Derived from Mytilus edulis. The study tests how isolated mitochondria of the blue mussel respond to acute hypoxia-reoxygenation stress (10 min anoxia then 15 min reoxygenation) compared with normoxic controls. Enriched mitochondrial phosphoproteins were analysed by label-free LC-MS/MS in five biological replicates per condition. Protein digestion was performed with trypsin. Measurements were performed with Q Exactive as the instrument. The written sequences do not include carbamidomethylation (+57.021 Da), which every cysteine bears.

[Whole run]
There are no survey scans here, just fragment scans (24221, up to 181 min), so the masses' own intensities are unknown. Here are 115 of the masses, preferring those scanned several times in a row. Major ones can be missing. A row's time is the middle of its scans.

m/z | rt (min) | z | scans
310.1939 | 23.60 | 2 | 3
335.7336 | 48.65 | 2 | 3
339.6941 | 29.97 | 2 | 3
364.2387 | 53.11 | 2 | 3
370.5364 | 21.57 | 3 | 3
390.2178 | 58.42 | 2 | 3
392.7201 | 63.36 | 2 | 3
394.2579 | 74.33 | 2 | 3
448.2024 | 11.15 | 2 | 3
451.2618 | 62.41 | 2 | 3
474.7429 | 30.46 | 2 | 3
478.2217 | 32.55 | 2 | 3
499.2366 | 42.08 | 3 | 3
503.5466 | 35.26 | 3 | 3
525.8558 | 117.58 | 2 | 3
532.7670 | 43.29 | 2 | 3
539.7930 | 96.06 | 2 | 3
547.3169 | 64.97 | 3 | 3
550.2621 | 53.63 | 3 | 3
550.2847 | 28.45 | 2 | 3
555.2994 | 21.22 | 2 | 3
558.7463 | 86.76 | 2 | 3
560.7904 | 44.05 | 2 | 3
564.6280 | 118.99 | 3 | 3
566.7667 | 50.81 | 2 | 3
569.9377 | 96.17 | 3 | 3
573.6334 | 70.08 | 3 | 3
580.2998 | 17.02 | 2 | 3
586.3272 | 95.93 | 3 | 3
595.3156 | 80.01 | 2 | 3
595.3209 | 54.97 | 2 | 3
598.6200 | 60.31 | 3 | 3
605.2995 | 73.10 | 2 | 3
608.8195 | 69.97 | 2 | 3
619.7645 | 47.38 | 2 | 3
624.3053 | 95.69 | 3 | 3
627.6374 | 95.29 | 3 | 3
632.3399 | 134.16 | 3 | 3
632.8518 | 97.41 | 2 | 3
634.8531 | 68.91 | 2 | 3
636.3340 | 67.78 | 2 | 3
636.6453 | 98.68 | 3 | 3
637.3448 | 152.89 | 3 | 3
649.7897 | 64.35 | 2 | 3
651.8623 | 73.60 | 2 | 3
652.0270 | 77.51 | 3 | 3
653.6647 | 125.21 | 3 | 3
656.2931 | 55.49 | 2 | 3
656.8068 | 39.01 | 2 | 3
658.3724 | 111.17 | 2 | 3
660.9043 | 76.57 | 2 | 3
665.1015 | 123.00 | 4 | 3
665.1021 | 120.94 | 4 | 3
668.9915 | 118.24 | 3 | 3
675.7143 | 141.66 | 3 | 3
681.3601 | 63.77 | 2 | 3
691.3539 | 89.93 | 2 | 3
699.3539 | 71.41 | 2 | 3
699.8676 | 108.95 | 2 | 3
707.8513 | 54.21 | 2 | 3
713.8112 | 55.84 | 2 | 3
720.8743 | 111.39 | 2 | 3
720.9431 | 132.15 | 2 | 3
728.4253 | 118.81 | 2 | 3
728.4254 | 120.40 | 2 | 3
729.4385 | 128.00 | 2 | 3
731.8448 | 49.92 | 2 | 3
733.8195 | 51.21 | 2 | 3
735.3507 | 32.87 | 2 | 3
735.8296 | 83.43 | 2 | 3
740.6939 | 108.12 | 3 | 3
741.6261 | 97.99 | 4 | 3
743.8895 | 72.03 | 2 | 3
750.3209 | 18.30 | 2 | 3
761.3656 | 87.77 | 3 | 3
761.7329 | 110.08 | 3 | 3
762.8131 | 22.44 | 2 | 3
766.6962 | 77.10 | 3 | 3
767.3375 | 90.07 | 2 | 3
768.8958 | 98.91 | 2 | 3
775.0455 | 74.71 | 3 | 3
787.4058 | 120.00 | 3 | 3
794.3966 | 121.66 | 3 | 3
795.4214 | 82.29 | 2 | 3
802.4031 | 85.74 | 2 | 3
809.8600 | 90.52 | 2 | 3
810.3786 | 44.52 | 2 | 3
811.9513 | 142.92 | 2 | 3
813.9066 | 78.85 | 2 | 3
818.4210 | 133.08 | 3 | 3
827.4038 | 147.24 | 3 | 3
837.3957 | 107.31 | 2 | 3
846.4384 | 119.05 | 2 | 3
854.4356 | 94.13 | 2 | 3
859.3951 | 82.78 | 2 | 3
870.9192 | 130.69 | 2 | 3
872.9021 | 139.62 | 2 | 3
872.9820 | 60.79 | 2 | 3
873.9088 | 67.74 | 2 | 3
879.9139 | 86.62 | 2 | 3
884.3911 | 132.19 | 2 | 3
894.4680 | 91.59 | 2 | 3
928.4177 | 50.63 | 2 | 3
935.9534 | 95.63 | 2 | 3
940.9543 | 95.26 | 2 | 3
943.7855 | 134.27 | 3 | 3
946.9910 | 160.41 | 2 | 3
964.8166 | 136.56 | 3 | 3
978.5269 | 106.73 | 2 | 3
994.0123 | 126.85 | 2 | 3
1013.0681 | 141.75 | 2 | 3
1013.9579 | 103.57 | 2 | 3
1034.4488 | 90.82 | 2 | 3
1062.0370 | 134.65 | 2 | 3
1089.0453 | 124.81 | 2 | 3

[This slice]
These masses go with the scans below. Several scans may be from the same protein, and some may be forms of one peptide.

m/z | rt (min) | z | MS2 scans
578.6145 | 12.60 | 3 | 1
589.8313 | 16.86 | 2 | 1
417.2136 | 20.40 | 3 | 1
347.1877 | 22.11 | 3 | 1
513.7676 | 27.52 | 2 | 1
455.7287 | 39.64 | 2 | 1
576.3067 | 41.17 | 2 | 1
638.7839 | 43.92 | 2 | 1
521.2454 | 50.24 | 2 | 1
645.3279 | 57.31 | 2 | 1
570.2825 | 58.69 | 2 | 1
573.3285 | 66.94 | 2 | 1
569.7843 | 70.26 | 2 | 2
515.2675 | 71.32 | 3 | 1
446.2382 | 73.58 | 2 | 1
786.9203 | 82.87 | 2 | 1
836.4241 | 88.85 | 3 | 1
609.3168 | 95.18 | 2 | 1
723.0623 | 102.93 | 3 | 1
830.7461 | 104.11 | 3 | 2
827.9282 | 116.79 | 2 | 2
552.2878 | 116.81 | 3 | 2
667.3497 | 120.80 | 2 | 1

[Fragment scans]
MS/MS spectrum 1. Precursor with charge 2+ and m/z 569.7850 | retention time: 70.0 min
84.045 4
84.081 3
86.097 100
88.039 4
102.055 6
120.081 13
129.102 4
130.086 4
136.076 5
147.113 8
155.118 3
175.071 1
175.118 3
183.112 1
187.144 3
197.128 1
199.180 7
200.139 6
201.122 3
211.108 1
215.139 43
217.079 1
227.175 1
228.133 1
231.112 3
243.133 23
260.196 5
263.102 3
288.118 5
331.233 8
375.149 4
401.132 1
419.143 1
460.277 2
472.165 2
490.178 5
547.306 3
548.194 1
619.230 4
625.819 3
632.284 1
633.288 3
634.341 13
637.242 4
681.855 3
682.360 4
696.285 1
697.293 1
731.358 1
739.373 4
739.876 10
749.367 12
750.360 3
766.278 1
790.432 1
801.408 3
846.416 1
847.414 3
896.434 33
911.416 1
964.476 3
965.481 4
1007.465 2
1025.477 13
Peptide: IEFDSSEAIK
Est. probability: 0.99
Ion assignments:
- y1, 147.113
- y2, 260.196
- y3, 331.233
- y4, 460.277
- y5, 547.306
- y6, 634.341
- y7, 749.367
- y8, 896.434
- y9, 1025.477
- b2, 243.133
- y1-H2O, 129.102
- y1-NH3, 130.086
- y7-H2O, 731.358
- y9-H2O, 1007.465
- a2, 215.139
- int. SS, 175.071
- int. SE, 217.079
- int. FD, 263.102
- int. SEA, 288.118
- int. SSEA, 375.149
- int. DSSE, 419.143
- imm E-H2O, 84.045
- imm K-NH3, 84.081
- imm L/I, 86.097
- imm D, 88.039
- imm E, 102.055
- imm F, 120.081

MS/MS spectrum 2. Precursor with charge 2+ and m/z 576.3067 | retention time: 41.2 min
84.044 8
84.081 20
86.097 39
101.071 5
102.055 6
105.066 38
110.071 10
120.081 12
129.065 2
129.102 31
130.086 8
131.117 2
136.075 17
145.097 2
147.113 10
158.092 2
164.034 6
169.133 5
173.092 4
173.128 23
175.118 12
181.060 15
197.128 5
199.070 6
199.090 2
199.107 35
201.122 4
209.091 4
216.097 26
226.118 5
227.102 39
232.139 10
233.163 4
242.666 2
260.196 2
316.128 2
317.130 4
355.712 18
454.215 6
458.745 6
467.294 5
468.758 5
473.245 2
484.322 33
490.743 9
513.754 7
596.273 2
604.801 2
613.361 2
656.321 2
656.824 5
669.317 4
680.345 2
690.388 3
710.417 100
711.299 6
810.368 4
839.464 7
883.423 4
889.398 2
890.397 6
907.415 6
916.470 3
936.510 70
Peptide: SQPEPEPVIR
Est. probability: 0.99
Ion assignments:
- y1, 175.118
- y4, 484.322
- y5, 613.361
- y6, 710.417
- y6²⁺, 355.712
- y7, 839.464
- y8, 936.510
- y8²⁺, 468.758
- b2, 216.097
- y1-NH3, 158.092
- y4-NH3, 467.294
- b2-NH3, 199.070
- int. PV-CO, 169.133
- int. PV, 197.128
- int. PE-CO, 199.107
- int. PE-H2O, 209.091
- int. QP, 226.118
- int. PE, 227.102
- imm E-H2O, 84.044
- imm L/I, 86.097
- imm Q, 101.071
- imm E, 102.055

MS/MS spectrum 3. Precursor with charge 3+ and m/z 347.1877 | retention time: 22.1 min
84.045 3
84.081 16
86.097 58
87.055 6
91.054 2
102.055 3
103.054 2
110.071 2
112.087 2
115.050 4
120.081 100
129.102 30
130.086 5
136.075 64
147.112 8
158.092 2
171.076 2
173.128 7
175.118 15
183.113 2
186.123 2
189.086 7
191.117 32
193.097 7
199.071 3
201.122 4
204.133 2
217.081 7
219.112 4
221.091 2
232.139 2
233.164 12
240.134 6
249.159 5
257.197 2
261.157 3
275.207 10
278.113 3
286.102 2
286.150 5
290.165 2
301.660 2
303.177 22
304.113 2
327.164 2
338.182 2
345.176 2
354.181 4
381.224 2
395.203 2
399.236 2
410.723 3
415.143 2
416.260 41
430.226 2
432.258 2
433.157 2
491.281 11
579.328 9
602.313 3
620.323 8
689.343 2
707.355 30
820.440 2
Peptide: AFLSESEKK at M+1
Est. probability: 0.99
Ion assignments:
- y1, 147.112
- y2, 275.207
- y4, 491.281
- y5, 620.323
- y6, 707.355
- y6²⁺, 354.181
- y7, 820.440
- y7²⁺, 410.723
- b2, 219.112
- y1-H2O, 129.102
- y1-NH3, 130.086
- y2-H2O, 257.197
- y5-H2O, 602.313
- y5-H2O²⁺, 301.660
- y6-H2O, 689.343
- y6-H2O²⁺, 345.176
- a2, 191.117
- int. LS-CO, 173.128
- int. LS-H2O, 183.113
- int. SE-CO, 189.086
- int. SE-H2O, 199.071
- int. LS, 201.122
- int. SE, 217.081
- int. FL-CO, 233.164
- int. FL, 261.157
- int. SES-H2O, 286.102
- int. SES, 304.113
- int. SESE, 433.157
- imm E-H2O, 84.045
- imm K-NH3, 84.081
- imm L/I, 86.097
- imm E, 102.055
- imm F, 120.081

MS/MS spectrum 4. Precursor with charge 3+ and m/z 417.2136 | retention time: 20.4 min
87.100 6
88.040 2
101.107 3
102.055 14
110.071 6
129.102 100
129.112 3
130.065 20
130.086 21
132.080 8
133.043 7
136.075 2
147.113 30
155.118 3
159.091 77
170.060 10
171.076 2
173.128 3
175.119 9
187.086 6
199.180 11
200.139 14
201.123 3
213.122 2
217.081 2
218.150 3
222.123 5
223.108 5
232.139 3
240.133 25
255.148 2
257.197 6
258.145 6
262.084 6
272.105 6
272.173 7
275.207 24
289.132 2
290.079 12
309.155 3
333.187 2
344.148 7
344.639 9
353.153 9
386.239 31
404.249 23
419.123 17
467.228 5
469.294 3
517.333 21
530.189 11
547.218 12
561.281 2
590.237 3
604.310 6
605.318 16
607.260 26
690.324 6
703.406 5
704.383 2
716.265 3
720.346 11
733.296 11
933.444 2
Peptide: KCEEWIEKK
Est. probability: 0.99
Ion assignments:
- y1, 147.113
- y2, 275.207
- y3, 404.249
- y4, 517.333
- y5, 703.406
- b2, 289.132
- b4, 547.218
- b5, 733.296
- y1-H2O, 129.102
- y1-NH3, 130.086
- y2-H2O, 257.197
- y3-H2O, 386.239
- b2-NH3, 272.105
- b4-NH3, 530.189
- b5-NH3, 716.265
- a1, 101.107
- int. CEE, 419.123
- imm E, 102.055
- imm C(cam), 133.043
- imm W, 159.091

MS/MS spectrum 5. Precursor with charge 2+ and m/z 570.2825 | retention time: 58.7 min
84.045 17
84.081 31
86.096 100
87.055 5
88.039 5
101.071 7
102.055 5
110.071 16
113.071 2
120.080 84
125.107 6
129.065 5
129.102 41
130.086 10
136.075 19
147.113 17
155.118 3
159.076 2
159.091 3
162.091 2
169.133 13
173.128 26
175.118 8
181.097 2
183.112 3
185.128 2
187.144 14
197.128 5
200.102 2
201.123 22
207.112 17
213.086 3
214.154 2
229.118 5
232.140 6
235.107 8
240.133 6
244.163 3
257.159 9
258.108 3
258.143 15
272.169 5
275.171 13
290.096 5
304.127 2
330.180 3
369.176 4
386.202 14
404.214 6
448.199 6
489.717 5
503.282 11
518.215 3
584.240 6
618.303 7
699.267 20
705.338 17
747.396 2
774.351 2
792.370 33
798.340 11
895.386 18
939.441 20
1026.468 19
Peptide: LSFSSDVEQK
Est. probability: 0.99
Ion assignments:
- y1, 147.113
- y2, 275.171
- y3, 404.214
- y4, 503.282
- y5, 618.303
- y6, 705.338
- y7, 792.370
- y8, 939.441
- y9, 1026.468
- b2, 201.123
- y1-H2O, 129.102
- y1-NH3, 130.086
- y2-H2O, 257.159
- y2-NH3, 258.143
- y3-H2O, 386.202
- y7-H2O, 774.351
- b2-H2O, 183.112
- b3-H2O, 330.180
- a2, 173.128
- int. SF-CO, 207.112
- int. VE, 229.118
- int. SF, 235.107
- int. EQ, 258.108
- int. SSD, 290.096
- imm E-H2O, 84.045
- imm K-NH3, 84.081
- imm L/I, 86.096
- imm D, 88.039
- imm Q, 101.071
- imm E, 102.055
- imm F, 120.080

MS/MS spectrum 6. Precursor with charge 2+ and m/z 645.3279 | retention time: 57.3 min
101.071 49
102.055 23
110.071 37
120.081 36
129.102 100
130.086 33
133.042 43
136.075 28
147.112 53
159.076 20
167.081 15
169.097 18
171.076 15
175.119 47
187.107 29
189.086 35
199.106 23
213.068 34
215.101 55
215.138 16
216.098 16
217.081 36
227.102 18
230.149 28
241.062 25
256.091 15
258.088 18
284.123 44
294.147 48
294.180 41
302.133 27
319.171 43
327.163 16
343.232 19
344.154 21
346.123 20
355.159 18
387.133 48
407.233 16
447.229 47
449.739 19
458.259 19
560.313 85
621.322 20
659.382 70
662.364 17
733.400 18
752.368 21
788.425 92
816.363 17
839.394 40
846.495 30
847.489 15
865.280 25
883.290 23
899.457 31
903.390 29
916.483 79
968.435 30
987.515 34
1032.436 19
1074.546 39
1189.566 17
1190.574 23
Peptide: VDSAQEVLQGSR at M+1
Est. probability: 0.99
Ion assignments:
- y1, 175.119
- y3, 319.171
- y4, 447.229
- y5, 560.313
- y6, 659.382
- y7, 788.425
- y8, 916.483
- y9, 987.515
- y10, 1074.546
- y11, 1189.566
- b2, 215.101
- b3, 302.133
- y8-NH3, 899.457
- y8-H2O²⁺, 449.739
- b3-H2O, 284.123
- b4-H2O, 355.159
- a2, 187.107
- imm Q, 101.071
- imm E, 102.055
- y11+i, 1190.574

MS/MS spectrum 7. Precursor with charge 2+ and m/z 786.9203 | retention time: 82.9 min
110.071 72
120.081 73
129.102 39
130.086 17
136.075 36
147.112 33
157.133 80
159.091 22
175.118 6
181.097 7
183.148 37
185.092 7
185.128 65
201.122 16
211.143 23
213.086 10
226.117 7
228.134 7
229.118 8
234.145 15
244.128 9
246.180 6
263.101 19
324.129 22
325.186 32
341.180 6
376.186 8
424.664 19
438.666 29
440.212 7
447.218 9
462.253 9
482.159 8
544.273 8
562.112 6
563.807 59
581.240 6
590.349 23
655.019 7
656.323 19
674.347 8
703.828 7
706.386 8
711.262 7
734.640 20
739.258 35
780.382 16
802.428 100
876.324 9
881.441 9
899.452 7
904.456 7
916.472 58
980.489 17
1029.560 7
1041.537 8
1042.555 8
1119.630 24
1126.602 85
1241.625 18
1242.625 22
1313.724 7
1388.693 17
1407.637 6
Peptide: ALFDPINPDKDTVK
Est. probability: 0.99
Ion assignments:
- y1, 147.112
- y2, 246.180
- y4, 462.253
- y5, 590.349
- y7, 802.428
- y8, 916.472
- y9, 1029.560
- y10, 1126.602
- y10²⁺, 563.807
- y11, 1241.625
- y12, 1388.693
- b2, 185.128
- b4, 447.218
- b5, 544.273
- y1-H2O, 129.102
- y1-NH3, 130.086
- y8-NH3, 899.452
- a2, 157.133
- int. PI-CO, 183.148
- int. DP-CO, 185.092
- int. TV, 201.122
- int. PI, 211.143
- int. DP, 213.086
- int. IN, 228.134
- int. DK, 244.128
- int. FD, 263.101
- int. PIN, 325.186
- int. PDK, 341.180
- int. LFD, 376.186
- int. DPIN, 440.212
- int. PDKDTV, 656.323
- imm F, 120.081
- y11+i, 1242.625

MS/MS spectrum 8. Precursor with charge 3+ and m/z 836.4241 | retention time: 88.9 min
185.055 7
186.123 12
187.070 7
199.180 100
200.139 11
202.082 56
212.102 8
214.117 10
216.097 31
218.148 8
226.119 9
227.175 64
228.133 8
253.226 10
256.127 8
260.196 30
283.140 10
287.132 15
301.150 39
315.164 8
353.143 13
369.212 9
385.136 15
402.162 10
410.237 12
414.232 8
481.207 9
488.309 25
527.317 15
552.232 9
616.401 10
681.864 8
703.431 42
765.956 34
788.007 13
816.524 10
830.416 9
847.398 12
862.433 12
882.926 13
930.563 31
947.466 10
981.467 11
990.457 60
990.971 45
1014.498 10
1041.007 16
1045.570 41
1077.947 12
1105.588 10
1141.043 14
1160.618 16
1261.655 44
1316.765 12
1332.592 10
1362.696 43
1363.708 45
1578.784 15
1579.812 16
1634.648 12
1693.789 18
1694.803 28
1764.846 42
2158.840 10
Peptide: LLSNVSQADSETTDDNLSKDILK at M+1
Est. probability: 0.98
Ion assignments:
- y2, 260.196
- y4, 488.309
- y5, 616.401
- y6, 703.431
- y7, 816.524
- y8, 930.563
- y9, 1045.570
- y10, 1160.618
- y11, 1261.655
- y12, 1362.696
- y12²⁺, 681.864
- y14, 1578.784
- y15, 1693.789
- y15²⁺, 847.398
- y16, 1764.846
- y16²⁺, 882.926
- y18²⁺, 990.457
- b2, 227.175
- b5, 527.317
- y18-H2O²⁺, 981.467
- b4-H2O, 410.237
- a2, 199.180
- parent-NH3³⁺, 830.416
- int. NV-CO, 186.123
- int. AD, 187.070
- int. NL-CO, 200.139
- int. SN, 202.082
- int. NV, 214.117
- int. SQ, 216.097
- int. NL, 228.133
- int. SNV-H2O, 283.140
- int. SQA, 287.132
- int. SNV, 301.150
- int. LSN, 315.164
- int. SQAD, 402.162
- int. LSNV, 414.232
- y12+i, 1363.708
- y15+i, 1694.803

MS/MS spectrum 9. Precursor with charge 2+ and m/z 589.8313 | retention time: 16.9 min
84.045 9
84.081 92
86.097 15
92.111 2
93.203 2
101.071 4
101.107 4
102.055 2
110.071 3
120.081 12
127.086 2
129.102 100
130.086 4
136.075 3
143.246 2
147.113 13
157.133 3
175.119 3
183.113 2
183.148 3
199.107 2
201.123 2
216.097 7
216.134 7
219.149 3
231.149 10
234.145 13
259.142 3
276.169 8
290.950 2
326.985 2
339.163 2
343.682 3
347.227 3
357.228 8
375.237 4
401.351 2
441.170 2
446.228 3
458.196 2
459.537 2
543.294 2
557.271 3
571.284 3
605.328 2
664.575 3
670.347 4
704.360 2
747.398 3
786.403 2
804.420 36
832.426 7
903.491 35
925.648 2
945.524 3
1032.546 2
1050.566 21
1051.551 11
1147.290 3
Peptide: not identified

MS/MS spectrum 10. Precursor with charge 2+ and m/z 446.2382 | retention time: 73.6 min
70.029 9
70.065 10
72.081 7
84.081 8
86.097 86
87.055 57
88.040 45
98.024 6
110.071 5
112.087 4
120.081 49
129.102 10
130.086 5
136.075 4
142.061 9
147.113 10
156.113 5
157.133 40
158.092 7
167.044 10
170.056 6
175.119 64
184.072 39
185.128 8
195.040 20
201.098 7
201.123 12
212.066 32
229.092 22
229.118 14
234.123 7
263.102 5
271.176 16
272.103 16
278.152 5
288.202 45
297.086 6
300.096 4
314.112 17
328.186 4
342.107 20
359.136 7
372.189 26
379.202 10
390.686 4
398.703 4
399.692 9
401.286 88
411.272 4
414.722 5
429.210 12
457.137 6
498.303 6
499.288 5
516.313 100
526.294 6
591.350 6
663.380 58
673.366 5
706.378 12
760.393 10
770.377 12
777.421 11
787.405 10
Peptide: NNFDILR
Est. probability: 0.99
Ion assignments:
- y1, 175.119
- y2, 288.202
- y3, 401.286
- y4, 516.313
- y5, 663.380
- y6, 777.421
- b2, 229.092
- y1-NH3, 158.092
- y2-NH3, 271.176
- y4-H2O, 498.303
- y4-NH3, 499.288
- y6-NH3, 760.393
- b2-NH3, 212.066
- b3-NH3, 359.136
- a1, 87.055
- a2, 201.098
- int. DI-CO, 201.123
- int. DI, 229.118
- int. FD, 263.102
- imm L/I, 86.097
- imm D, 88.040
- imm R-NH3, 112.087
- imm F, 120.081

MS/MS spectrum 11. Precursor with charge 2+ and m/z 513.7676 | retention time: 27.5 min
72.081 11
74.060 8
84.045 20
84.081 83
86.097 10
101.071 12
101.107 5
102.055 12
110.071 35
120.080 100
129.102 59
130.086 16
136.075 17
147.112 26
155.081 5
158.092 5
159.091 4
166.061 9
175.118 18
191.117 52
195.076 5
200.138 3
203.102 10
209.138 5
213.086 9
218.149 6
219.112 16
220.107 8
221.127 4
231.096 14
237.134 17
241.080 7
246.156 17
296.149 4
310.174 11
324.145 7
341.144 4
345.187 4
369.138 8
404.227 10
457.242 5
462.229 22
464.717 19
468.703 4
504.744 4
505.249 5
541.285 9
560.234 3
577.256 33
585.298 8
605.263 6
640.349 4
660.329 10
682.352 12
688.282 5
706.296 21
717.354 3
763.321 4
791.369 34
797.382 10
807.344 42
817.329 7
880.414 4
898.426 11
Peptide: KTDGPAFYK
Est. probability: 0.99
Ion assignments:
- y1, 147.112
- y2, 310.174
- y3, 457.242
- y6, 682.352
- y7, 797.382
- y8, 898.426
- b7, 717.354
- b8, 880.414
- y1-H2O, 129.102
- y1-NH3, 130.086
- a1, 101.107
- parent-NH3²⁺, 505.249
- int. DGPA, 341.144
- imm T, 74.060
- imm K-NH3, 84.081
- imm F, 120.080
- imm Y, 136.075

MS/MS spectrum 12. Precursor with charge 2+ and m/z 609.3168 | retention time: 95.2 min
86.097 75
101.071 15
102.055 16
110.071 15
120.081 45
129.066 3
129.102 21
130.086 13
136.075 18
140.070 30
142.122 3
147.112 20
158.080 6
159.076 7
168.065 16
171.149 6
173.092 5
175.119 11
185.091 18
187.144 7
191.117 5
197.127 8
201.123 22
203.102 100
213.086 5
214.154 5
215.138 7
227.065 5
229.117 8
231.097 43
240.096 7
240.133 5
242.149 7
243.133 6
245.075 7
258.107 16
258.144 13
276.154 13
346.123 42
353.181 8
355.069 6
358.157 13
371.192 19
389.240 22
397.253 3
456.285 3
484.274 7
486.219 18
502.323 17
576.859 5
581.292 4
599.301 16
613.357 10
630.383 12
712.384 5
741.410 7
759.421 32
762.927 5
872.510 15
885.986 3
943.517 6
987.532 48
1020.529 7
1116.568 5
Peptide: TEDIEQLLEK
Est. probability: 0.99
Ion assignments:
- y1, 147.112
- y2, 276.154
- y3, 389.240
- y4, 502.323
- y5, 630.383
- y6, 759.421
- y7, 872.510
- y8, 987.532
- y9, 1116.568
- b2, 231.097
- b3, 346.123
- y1-H2O, 129.102
- y1-NH3, 130.086
- y2-H2O, 258.144
- y5-NH3, 613.357
- y6-H2O, 741.410
- b2-H2O, 213.086
- a2, 203.102
- int. DI-CO, 201.123
- int. QL-CO, 214.154
- int. IE-CO, 215.138
- int. ED-H2O, 227.065
- int. DI, 229.117
- int. EQ-H2O, 240.096
- int. QL, 242.149
- int. IE, 243.133
- int. ED, 245.075
- int. EQ, 258.107
- int. IEQ-H2O, 353.181
- int. EDI, 358.157
- int. IEQ, 371.192
- int. IEQL, 484.274
- int. DIEQ, 486.219
- imm L/I, 86.097
- imm Q, 101.071
- imm E, 102.055

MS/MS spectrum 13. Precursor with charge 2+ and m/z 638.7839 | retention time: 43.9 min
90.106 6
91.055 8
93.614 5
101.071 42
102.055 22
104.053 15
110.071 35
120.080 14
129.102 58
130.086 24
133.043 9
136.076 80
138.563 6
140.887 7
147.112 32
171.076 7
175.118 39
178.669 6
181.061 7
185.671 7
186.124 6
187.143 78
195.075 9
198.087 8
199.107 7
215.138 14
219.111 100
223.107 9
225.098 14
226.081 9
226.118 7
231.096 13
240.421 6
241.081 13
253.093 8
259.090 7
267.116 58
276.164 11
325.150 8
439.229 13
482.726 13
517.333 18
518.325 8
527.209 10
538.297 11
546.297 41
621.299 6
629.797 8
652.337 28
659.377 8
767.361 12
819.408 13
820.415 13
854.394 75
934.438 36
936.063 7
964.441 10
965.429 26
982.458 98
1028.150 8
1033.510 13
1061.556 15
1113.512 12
Peptide: YMQSDNVYTR
Est. probability: 0.99
Ion assignments:
- y1, 175.118
- y2, 276.164
- y3, 439.229
- y4, 538.297
- y5, 652.337
- y6, 767.361
- y7, 854.394
- y8, 982.458
- y9, 1113.512
- y8-H2O, 964.441
- y8-NH3, 965.429
- y8-H2O²⁺, 482.726
- a2, 267.116
- imm Q, 101.071
- imm M, 104.053
- imm Y, 136.076

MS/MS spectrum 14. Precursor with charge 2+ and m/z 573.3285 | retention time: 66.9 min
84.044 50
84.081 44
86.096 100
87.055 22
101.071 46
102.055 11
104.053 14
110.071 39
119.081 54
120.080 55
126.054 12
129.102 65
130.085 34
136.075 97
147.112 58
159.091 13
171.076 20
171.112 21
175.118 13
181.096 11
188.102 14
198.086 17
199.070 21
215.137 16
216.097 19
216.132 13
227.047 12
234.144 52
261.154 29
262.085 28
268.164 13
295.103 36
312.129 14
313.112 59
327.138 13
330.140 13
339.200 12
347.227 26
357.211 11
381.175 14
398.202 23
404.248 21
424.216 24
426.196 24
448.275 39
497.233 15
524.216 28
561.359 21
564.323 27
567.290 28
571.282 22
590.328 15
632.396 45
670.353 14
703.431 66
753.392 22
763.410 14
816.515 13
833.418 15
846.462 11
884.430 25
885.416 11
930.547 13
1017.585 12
Peptide: QSNLAALTLSK
Est. probability: 0.99
Ion assignments:
- y1, 147.112
- y2, 234.144
- y3, 347.227
- y4, 448.275
- y5, 561.359
- y6, 632.396
- y7, 703.431
- y8, 816.515
- y10, 1017.585
- b2, 216.097
- b3, 330.140
- y1-H2O, 129.102
- y1-NH3, 130.085
- y2-H2O, 216.132
- b2-H2O, 198.086
- b2-NH3, 199.070
- b3-H2O, 312.129
- b3-NH3, 313.112
- b4-NH3, 426.196
- b5-NH3, 497.233
- b6-H2O, 567.290
- a1, 101.071
- a2, 188.102
- parent-H2O²⁺, 564.323
- int. LT, 215.137
- int. AALT, 357.211
- imm Q-NH3, 84.044
- imm K-NH3, 84.081
- imm L/I, 86.096
- imm N, 87.055

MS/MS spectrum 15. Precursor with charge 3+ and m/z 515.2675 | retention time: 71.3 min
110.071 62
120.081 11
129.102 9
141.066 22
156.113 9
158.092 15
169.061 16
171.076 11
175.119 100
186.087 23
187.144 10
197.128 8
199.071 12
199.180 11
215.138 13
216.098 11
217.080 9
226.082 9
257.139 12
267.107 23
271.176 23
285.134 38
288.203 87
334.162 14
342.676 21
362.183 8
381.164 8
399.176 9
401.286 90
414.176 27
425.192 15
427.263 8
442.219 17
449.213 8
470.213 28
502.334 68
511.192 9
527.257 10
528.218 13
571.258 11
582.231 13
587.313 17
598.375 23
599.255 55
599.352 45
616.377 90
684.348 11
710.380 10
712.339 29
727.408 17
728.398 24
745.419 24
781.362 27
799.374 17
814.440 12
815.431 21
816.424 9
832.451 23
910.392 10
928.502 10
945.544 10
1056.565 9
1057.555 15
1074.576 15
Peptide: ANFHELSENTLIR
Est. probability: 0.99
Ion assignments:
- y1, 175.119
- y2, 288.203
- y3, 401.286
- y4, 502.334
- y5, 616.377
- y6, 745.419
- y7, 832.451
- y9, 1074.576
- b2, 186.087
- b4, 470.213
- b5, 599.255
- b6, 712.339
- b7, 799.374
- y2-NH3, 271.176
- y5-NH3, 599.352
- y6-H2O, 727.408
- y6-NH3, 728.398
- y7-H2O, 814.440
- y7-NH3, 815.431
- y8-NH3, 928.502
- y9-H2O, 1056.565
- y9-NH3, 1057.555
- b2-NH3, 169.061
- b5-NH3, 582.231
- b7-H2O, 781.362
- a2, 158.092
- a4, 442.219
- a5, 571.258
- a6, 684.348
- int. TL-CO, 187.144
- int. TL-H2O, 197.128
- int. SE-H2O, 199.071
- int. TL, 215.138
- int. NT, 216.098
- int. SE, 217.080
- int. FH-CO, 257.139
- int. HE, 267.107
- int. FH, 285.134
- int. NFH, 399.176
- int. FHE, 414.176
- int. FHEL, 527.257
- int. NFHE, 528.218
- imm H, 110.071
- imm F, 120.081

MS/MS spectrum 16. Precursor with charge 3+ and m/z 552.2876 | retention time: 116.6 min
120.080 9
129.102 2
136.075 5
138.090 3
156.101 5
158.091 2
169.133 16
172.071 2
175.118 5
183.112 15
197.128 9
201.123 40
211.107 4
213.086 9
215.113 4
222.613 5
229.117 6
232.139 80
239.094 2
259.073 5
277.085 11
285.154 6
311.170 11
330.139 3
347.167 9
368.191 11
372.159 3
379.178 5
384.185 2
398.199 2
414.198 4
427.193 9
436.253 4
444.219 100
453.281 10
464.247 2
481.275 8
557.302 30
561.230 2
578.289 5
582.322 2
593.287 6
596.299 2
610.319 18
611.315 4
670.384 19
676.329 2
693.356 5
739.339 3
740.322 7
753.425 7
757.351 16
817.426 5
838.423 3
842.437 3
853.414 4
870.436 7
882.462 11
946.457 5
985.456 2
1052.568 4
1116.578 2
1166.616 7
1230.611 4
Peptide: EVPVNGLEM(ox)LLPDGR
Est. probability: 0.99
Ion assignments:
- y1, 175.118
- y2, 232.139
- y3, 347.167
- y4, 444.219
- y4²⁺, 222.613
- y5, 557.302
- y6, 670.384
- y7, 817.426
- y8, 946.457
- y10, 1116.578
- y11, 1230.611
- b2, 229.117
- b6, 596.299
- b8, 838.423
- b9, 985.456
- y1-NH3, 158.091
- y2-NH3, 215.113
- y3-NH3, 330.139
- y4-NH3, 427.193
- y7-CH4SO, 753.425
- y8-CH4SO, 882.462
- y10-CH4SO, 1052.568
- y11-CH4SO, 1166.616
- b2-H2O, 211.107
- b6-H2O, 578.289
- a2, 201.123
- int. VP-CO, 169.133
- int. NG, 172.071
- int. VP, 197.128
- int. PD, 213.086
- int. EM(ox)-H2O, 259.073
- int. EM(ox), 277.085
- int. NGL, 285.154
- int. PVN, 311.170
- int. PVNG, 368.191
- int. NGLE, 414.198
- int. PVNGL, 481.275
- int. PVNGLE, 610.319

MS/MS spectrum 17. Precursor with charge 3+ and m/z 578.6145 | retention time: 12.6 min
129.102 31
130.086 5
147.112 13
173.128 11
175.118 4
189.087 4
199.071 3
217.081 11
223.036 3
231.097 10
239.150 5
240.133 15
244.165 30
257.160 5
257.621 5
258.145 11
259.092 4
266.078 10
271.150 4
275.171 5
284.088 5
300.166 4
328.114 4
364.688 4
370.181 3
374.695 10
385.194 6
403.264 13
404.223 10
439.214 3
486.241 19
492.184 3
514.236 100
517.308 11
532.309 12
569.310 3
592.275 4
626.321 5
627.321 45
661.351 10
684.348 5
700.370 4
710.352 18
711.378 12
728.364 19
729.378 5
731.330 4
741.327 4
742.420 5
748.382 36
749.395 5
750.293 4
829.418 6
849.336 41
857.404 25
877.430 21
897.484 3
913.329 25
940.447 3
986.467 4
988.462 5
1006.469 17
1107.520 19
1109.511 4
Peptide: NRNEITEESEEKQK
Est. probability: 0.98
Ion assignments:
- y1, 147.112
- y2, 275.171
- y3, 403.264
- y4, 532.309
- y5, 661.351
- y6, 748.382
- y6²⁺, 374.695
- y7, 877.430
- y7²⁺, 439.214
- y8, 1006.469
- y9, 1107.520
- b2, 271.150
- b3, 385.194
- b4, 514.236
- b4²⁺, 257.621
- b5, 627.321
- b6, 728.364
- b6²⁺, 364.688
- b7, 857.404
- y1-H2O, 129.102
- y1-NH3, 130.086
- y2-H2O, 257.160
- y2-NH3, 258.145
- y8-H2O, 988.462
- b6-H2O, 710.352
- a4, 486.241
- a6, 700.370
- a7, 829.418
- int. ES-CO, 189.087
- int. ES-H2O, 199.071
- int. ES, 217.081
- int. TE, 231.097
- int. EE, 259.092

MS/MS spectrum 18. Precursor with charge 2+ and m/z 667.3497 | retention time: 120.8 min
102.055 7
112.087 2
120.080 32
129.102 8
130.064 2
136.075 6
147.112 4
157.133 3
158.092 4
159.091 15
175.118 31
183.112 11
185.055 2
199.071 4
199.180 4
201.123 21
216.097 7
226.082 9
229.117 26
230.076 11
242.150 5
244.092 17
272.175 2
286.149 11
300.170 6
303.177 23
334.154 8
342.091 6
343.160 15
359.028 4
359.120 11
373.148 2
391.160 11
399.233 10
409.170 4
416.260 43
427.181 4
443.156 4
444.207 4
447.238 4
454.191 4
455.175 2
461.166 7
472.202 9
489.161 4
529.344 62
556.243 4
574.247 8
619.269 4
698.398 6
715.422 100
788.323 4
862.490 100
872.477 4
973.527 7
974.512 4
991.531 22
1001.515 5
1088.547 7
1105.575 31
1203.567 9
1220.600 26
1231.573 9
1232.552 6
Peptide: LDNEFWLLQR
Est. probability: 0.99
Ion assignments:
- y1, 175.118
- y2, 303.177
- y3, 416.260
- y4, 529.344
- y5, 715.422
- y6, 862.490
- y7, 991.531
- y8, 1105.575
- y9, 1220.600
- b2, 229.117
- b3, 343.160
- b4, 472.202
- b5, 619.269
- y1-NH3, 158.092
- y2-NH3, 286.149
- y3-NH3, 399.233
- y5-NH3, 698.398
- y7-H2O, 973.527
- y7-NH3, 974.512
- y8-NH3, 1088.547
- y9-NH3, 1203.567
- b4-H2O, 454.191
- b4-NH3, 455.175
- b6-NH3, 788.323
- a2, 201.123
- a4, 444.207
- int. NE-CO, 216.097
- int. NE-H2O, 226.082
- int. DN, 230.076
- int. LQ, 242.150
- int. NE, 244.092
- int. WL-CO, 272.175
- int. WL, 300.170
- int. FW, 334.154
- int. DNE, 359.120
- int. NEF-H2O, 373.148
- int. NEF, 391.160
- int. FWL, 447.238
- imm E, 102.055
- imm R-NH3, 112.087
- imm F, 120.080
- imm W, 159.091

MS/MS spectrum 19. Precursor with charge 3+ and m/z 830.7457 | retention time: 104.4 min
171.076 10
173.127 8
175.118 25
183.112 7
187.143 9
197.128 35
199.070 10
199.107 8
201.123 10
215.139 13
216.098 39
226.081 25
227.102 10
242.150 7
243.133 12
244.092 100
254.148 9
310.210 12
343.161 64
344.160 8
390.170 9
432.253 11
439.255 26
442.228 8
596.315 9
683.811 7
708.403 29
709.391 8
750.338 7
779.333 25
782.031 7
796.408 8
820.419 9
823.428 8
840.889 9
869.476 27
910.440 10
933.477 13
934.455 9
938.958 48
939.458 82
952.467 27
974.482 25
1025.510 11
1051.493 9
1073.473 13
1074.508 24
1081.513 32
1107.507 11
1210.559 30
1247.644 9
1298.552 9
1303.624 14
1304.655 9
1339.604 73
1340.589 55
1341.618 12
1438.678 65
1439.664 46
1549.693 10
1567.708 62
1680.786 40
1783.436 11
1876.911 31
Peptide: NEVVTAPVLEVEEEEDLYKER
Est. probability: 0.99
Ion assignments:
- y1, 175.118
- y3, 432.253
- y5, 708.403
- y6, 823.428
- y7, 952.467
- y8, 1081.513
- y9, 1210.559
- y10, 1339.604
- y11, 1438.678
- y12, 1567.708
- y13, 1680.786
- y13²⁺, 840.889
- y15, 1876.911
- y15²⁺, 938.958
- y16²⁺, 974.482
- b2, 244.092
- b3, 343.161
- b4, 442.228
- y7-H2O, 934.455
- y12-H2O, 1549.693
- b2-H2O, 226.081
- a2, 216.098
- int. VT-CO, 173.127
- int. VT-H2O, 183.112
- int. PV, 197.128
- int. VT, 201.123
- int. LE-CO, 215.139
- int. LE, 243.133
- int. PVL, 310.210
- int. PVLE, 439.255
- y15²⁺+i, 939.458

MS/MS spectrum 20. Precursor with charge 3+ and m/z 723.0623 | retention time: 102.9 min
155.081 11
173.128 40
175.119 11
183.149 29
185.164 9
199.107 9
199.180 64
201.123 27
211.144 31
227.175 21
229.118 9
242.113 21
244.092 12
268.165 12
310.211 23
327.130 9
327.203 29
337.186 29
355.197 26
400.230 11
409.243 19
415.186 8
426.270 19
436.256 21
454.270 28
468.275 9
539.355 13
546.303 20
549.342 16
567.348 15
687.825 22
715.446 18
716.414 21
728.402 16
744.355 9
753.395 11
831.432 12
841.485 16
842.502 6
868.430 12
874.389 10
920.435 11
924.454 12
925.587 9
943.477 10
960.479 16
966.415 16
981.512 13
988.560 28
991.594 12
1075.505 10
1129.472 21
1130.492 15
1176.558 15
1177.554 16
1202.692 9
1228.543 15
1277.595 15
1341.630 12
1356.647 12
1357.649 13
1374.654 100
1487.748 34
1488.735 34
Peptide: IISGPLVLPTTDEDGLHYVK
Est. probability: 0.99
Ion assignments:
- y3, 409.243
- y4, 546.303
- y6, 716.414
- y7, 831.432
- y8, 960.479
- y9, 1075.505
- y10, 1176.558
- y11, 1277.595
- y12, 1374.654
- y12²⁺, 687.825
- y13, 1487.748
- b2, 227.175
- b5, 468.275
- y12-H2O, 1356.647
- y12-NH3, 1357.649
- a2, 199.180
- int. SGP, 242.113
- int. GPL, 268.165
- int. PLV, 310.211
- int. ISGP, 355.197
- y10+i, 1177.554

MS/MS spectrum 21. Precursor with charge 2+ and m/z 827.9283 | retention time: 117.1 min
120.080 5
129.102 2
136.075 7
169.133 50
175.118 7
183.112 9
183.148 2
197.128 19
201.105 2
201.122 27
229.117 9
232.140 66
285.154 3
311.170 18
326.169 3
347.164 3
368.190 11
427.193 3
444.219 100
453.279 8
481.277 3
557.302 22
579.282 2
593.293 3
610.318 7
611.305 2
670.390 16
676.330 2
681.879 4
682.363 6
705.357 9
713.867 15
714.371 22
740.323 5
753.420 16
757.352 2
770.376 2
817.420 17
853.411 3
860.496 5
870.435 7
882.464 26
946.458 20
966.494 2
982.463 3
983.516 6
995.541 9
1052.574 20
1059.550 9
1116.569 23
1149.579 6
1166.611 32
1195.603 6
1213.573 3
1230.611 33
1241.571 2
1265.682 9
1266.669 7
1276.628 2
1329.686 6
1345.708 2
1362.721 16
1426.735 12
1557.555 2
The same neutral mass as scan 16, in a different charge state. The peaks in common include scan 16's y3, y4, y5, y6, y7, y8, y10 and y11.
Peptide: EVPVNGLEM(ox)LLPDGR
Est. probability: 0.99
Ion assignments:
- y1, 175.118
- y2, 232.140
- y3, 347.164
- y4, 444.219
- y5, 557.302
- y6, 670.390
- y7, 817.420
- y8, 946.458
- y9, 1059.550
- y10, 1116.569
- y11, 1230.611
- y12, 1329.686
- y13, 1426.735
- y13²⁺, 713.867
- b2, 229.117
- b3, 326.169
- y4-NH3, 427.193
- y7-CH4SO, 753.420
- y8-CH4SO, 882.464
- y9-CH4SO, 995.541
- y10-CH4SO, 1052.574
- y11-CH4SO, 1166.611
- y11-NH3, 1213.573
- y12-CH4SO, 1265.682
- y13-NH3²⁺, 705.357
- a2, 201.122
- int. VP-CO, 169.133
- int. VP, 197.128
- int. NGL, 285.154
- int. PVN, 311.170
- int. PVNG, 368.190
- int. PVNGL, 481.277
- int. PVNGLE, 610.318
- y13²⁺+i, 714.371

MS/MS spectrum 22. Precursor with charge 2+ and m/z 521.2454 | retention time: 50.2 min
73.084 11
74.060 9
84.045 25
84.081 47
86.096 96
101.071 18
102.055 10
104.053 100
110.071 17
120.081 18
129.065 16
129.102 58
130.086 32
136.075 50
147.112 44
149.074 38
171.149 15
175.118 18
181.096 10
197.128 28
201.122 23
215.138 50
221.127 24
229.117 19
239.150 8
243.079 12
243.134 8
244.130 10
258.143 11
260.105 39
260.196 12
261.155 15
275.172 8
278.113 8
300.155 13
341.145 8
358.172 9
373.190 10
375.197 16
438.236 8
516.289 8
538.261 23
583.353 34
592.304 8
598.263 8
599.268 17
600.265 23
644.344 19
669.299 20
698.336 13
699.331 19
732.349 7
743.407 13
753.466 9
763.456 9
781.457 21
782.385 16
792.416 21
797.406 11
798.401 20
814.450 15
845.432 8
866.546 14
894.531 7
Peptide: MQLMYNNK
Est. probability: 0.99
Ion assignments:
- y1, 147.112
- y2, 261.155
- y3, 375.197
- y4, 538.261
- y5, 669.299
- y6, 782.385
- b2, 260.105
- b3, 373.190
- y1-H2O, 129.102
- y1-NH3, 130.086
- y2-NH3, 244.130
- y3-NH3, 358.172
- b2-NH3, 243.079
- imm Q-NH3, 84.045
- imm K-NH3, 84.081
- imm L/I, 86.096
- imm Q, 101.071
- imm M, 104.053
- imm Y, 136.075
Probably mixed in: DLAVQVQNR, charge 2, m/z 521.79; its peaks: y1 175.118, b2 229.117, b3 300.155, y4 516.289, y5 644.344, y7 814.450

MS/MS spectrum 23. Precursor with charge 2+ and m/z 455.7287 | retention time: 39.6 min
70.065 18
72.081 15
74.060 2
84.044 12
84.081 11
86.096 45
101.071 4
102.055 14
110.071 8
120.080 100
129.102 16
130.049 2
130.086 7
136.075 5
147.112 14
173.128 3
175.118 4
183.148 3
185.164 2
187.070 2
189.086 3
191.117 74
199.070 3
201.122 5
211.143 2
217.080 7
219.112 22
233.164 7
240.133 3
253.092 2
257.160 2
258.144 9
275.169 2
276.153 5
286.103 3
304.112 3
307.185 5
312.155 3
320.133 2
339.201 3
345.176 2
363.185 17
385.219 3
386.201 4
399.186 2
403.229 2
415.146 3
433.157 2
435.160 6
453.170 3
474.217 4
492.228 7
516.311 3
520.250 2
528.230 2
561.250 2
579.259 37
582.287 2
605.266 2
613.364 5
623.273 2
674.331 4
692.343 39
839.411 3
Peptide: AFLSESEK
Est. probability: 0.99
Ion assignments:
- y1, 147.112
- y2, 276.153
- y3, 363.185
- y4, 492.228
- y5, 579.259
- y6, 692.343
- y7, 839.411
- b2, 219.112
- y1-H2O, 129.102
- y1-NH3, 130.086
- y2-H2O, 258.144
- y3-H2O, 345.176
- y4-H2O, 474.217
- y5-H2O, 561.250
- y6-H2O, 674.331
- a2, 191.117
- int. LS-CO, 173.128
- int. SE-CO, 189.086
- int. SE-H2O, 199.070
- int. LS, 201.122
- int. SE, 217.080
- int. SES-H2O, 286.103
- int. SES, 304.112
- int. SESE, 433.157
- imm E-H2O, 84.044
- imm K-NH3, 84.081
- imm L/I, 86.096
- imm E, 102.055
- imm F, 120.080

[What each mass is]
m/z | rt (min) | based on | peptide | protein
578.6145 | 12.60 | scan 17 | NRNEITEESEEKQK | SLC16A10 (A0A8S3QAX6)
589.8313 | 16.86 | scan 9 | unknown | -
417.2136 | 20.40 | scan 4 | KCEEWIEKK | Transmembrane protein 143 (A0A8S3SL11)
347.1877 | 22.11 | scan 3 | AFLSESEKK at M+1 | Transmembrane protein 143 (A0A8S3SL11)
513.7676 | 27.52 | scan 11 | KTDGPAFYK | Transmembrane protein 143 (A0A8S3SL11)
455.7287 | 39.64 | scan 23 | AFLSESEK | Transmembrane protein 143 (A0A8S3SL11)
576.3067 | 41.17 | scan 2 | SQPEPEPVIR | TOM1-like protein 2,Target of Myb protein 1,TOM1-like protein 1 (A0A8S3UB76)
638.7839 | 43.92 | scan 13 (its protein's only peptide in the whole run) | YMQSDNVYTR | PPP4R1 (A0A8S3SFX2) (rests on one peptide)
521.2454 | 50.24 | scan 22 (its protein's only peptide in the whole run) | MQLMYNNK | Saccharopine dehydrogenase-like oxidoreductase (A0A8S3TPZ8) (rests on one peptide)
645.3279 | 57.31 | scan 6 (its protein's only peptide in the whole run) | VDSAQEVLQGSR at M+1 | Uncharacterized protein (A0A8S3RFE0) (rests on one peptide)
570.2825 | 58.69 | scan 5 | LSFSSDVEQK | SLC16A10 (A0A8S3QAX6)
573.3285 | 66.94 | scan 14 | QSNLAALTLSK | SLC16A10 (A0A8S3QAX6)
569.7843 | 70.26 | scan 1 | IEFDSSEAIK | Transmembrane protein 143 (A0A8S3SL11)
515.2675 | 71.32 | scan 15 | ANFHELSENTLIR | Transmembrane protein 143 (A0A8S3SL11)
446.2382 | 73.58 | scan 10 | NNFDILR | Transmembrane protein 143 (A0A8S3SL11)
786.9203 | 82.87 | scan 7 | ALFDPINPDKDTVK | Transmembrane protein 143 (A0A8S3SL11)
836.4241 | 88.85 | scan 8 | LLSNVSQADSETTDDNLSKDILK at M+1 | SLC16A10 (A0A8S3QAX6)
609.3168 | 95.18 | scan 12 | TEDIEQLLEK | SLC16A10 (A0A8S3QAX6)
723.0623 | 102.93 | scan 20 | IISGPLVLPTTDEDGLHYVK | EXOG (A0A8S3SSQ1)
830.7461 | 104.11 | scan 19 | NEVVTAPVLEVEEEEDLYKER | Transmembrane protein 143 (A0A8S3SL11)
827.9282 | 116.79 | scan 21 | EVPVNGLEM(ox)LLPDGR | Transmembrane protein 143 (A0A8S3SL11)
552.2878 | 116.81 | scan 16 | EVPVNGLEM(ox)LLPDGR | Transmembrane protein 143 (A0A8S3SL11)
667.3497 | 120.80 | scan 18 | LDNEFWLLQR | Transmembrane protein 143 (A0A8S3SL11)

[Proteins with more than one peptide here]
- Scans 1, 3, 4, 7, 10, 11, 15, 16, 18, 19, 21 and 23: 11 peptides of Transmembrane protein 143 (MEDL_32206, A0A8S3SL11). These scans cover residues 57-77, 95-103, 129-142, 152-161, 169-181, 199-205, 233-241, 262-276, 412-420 and 425-434 of its 505 residues.
- Scans 5, 8, 12, 14 and 17: 5 peptides of SLC16A10 (MEDL_6964, A0A8S3QAX6). These scans cover residues 7-16, 230-240, 613-622 and 641-677 of its 684 residues.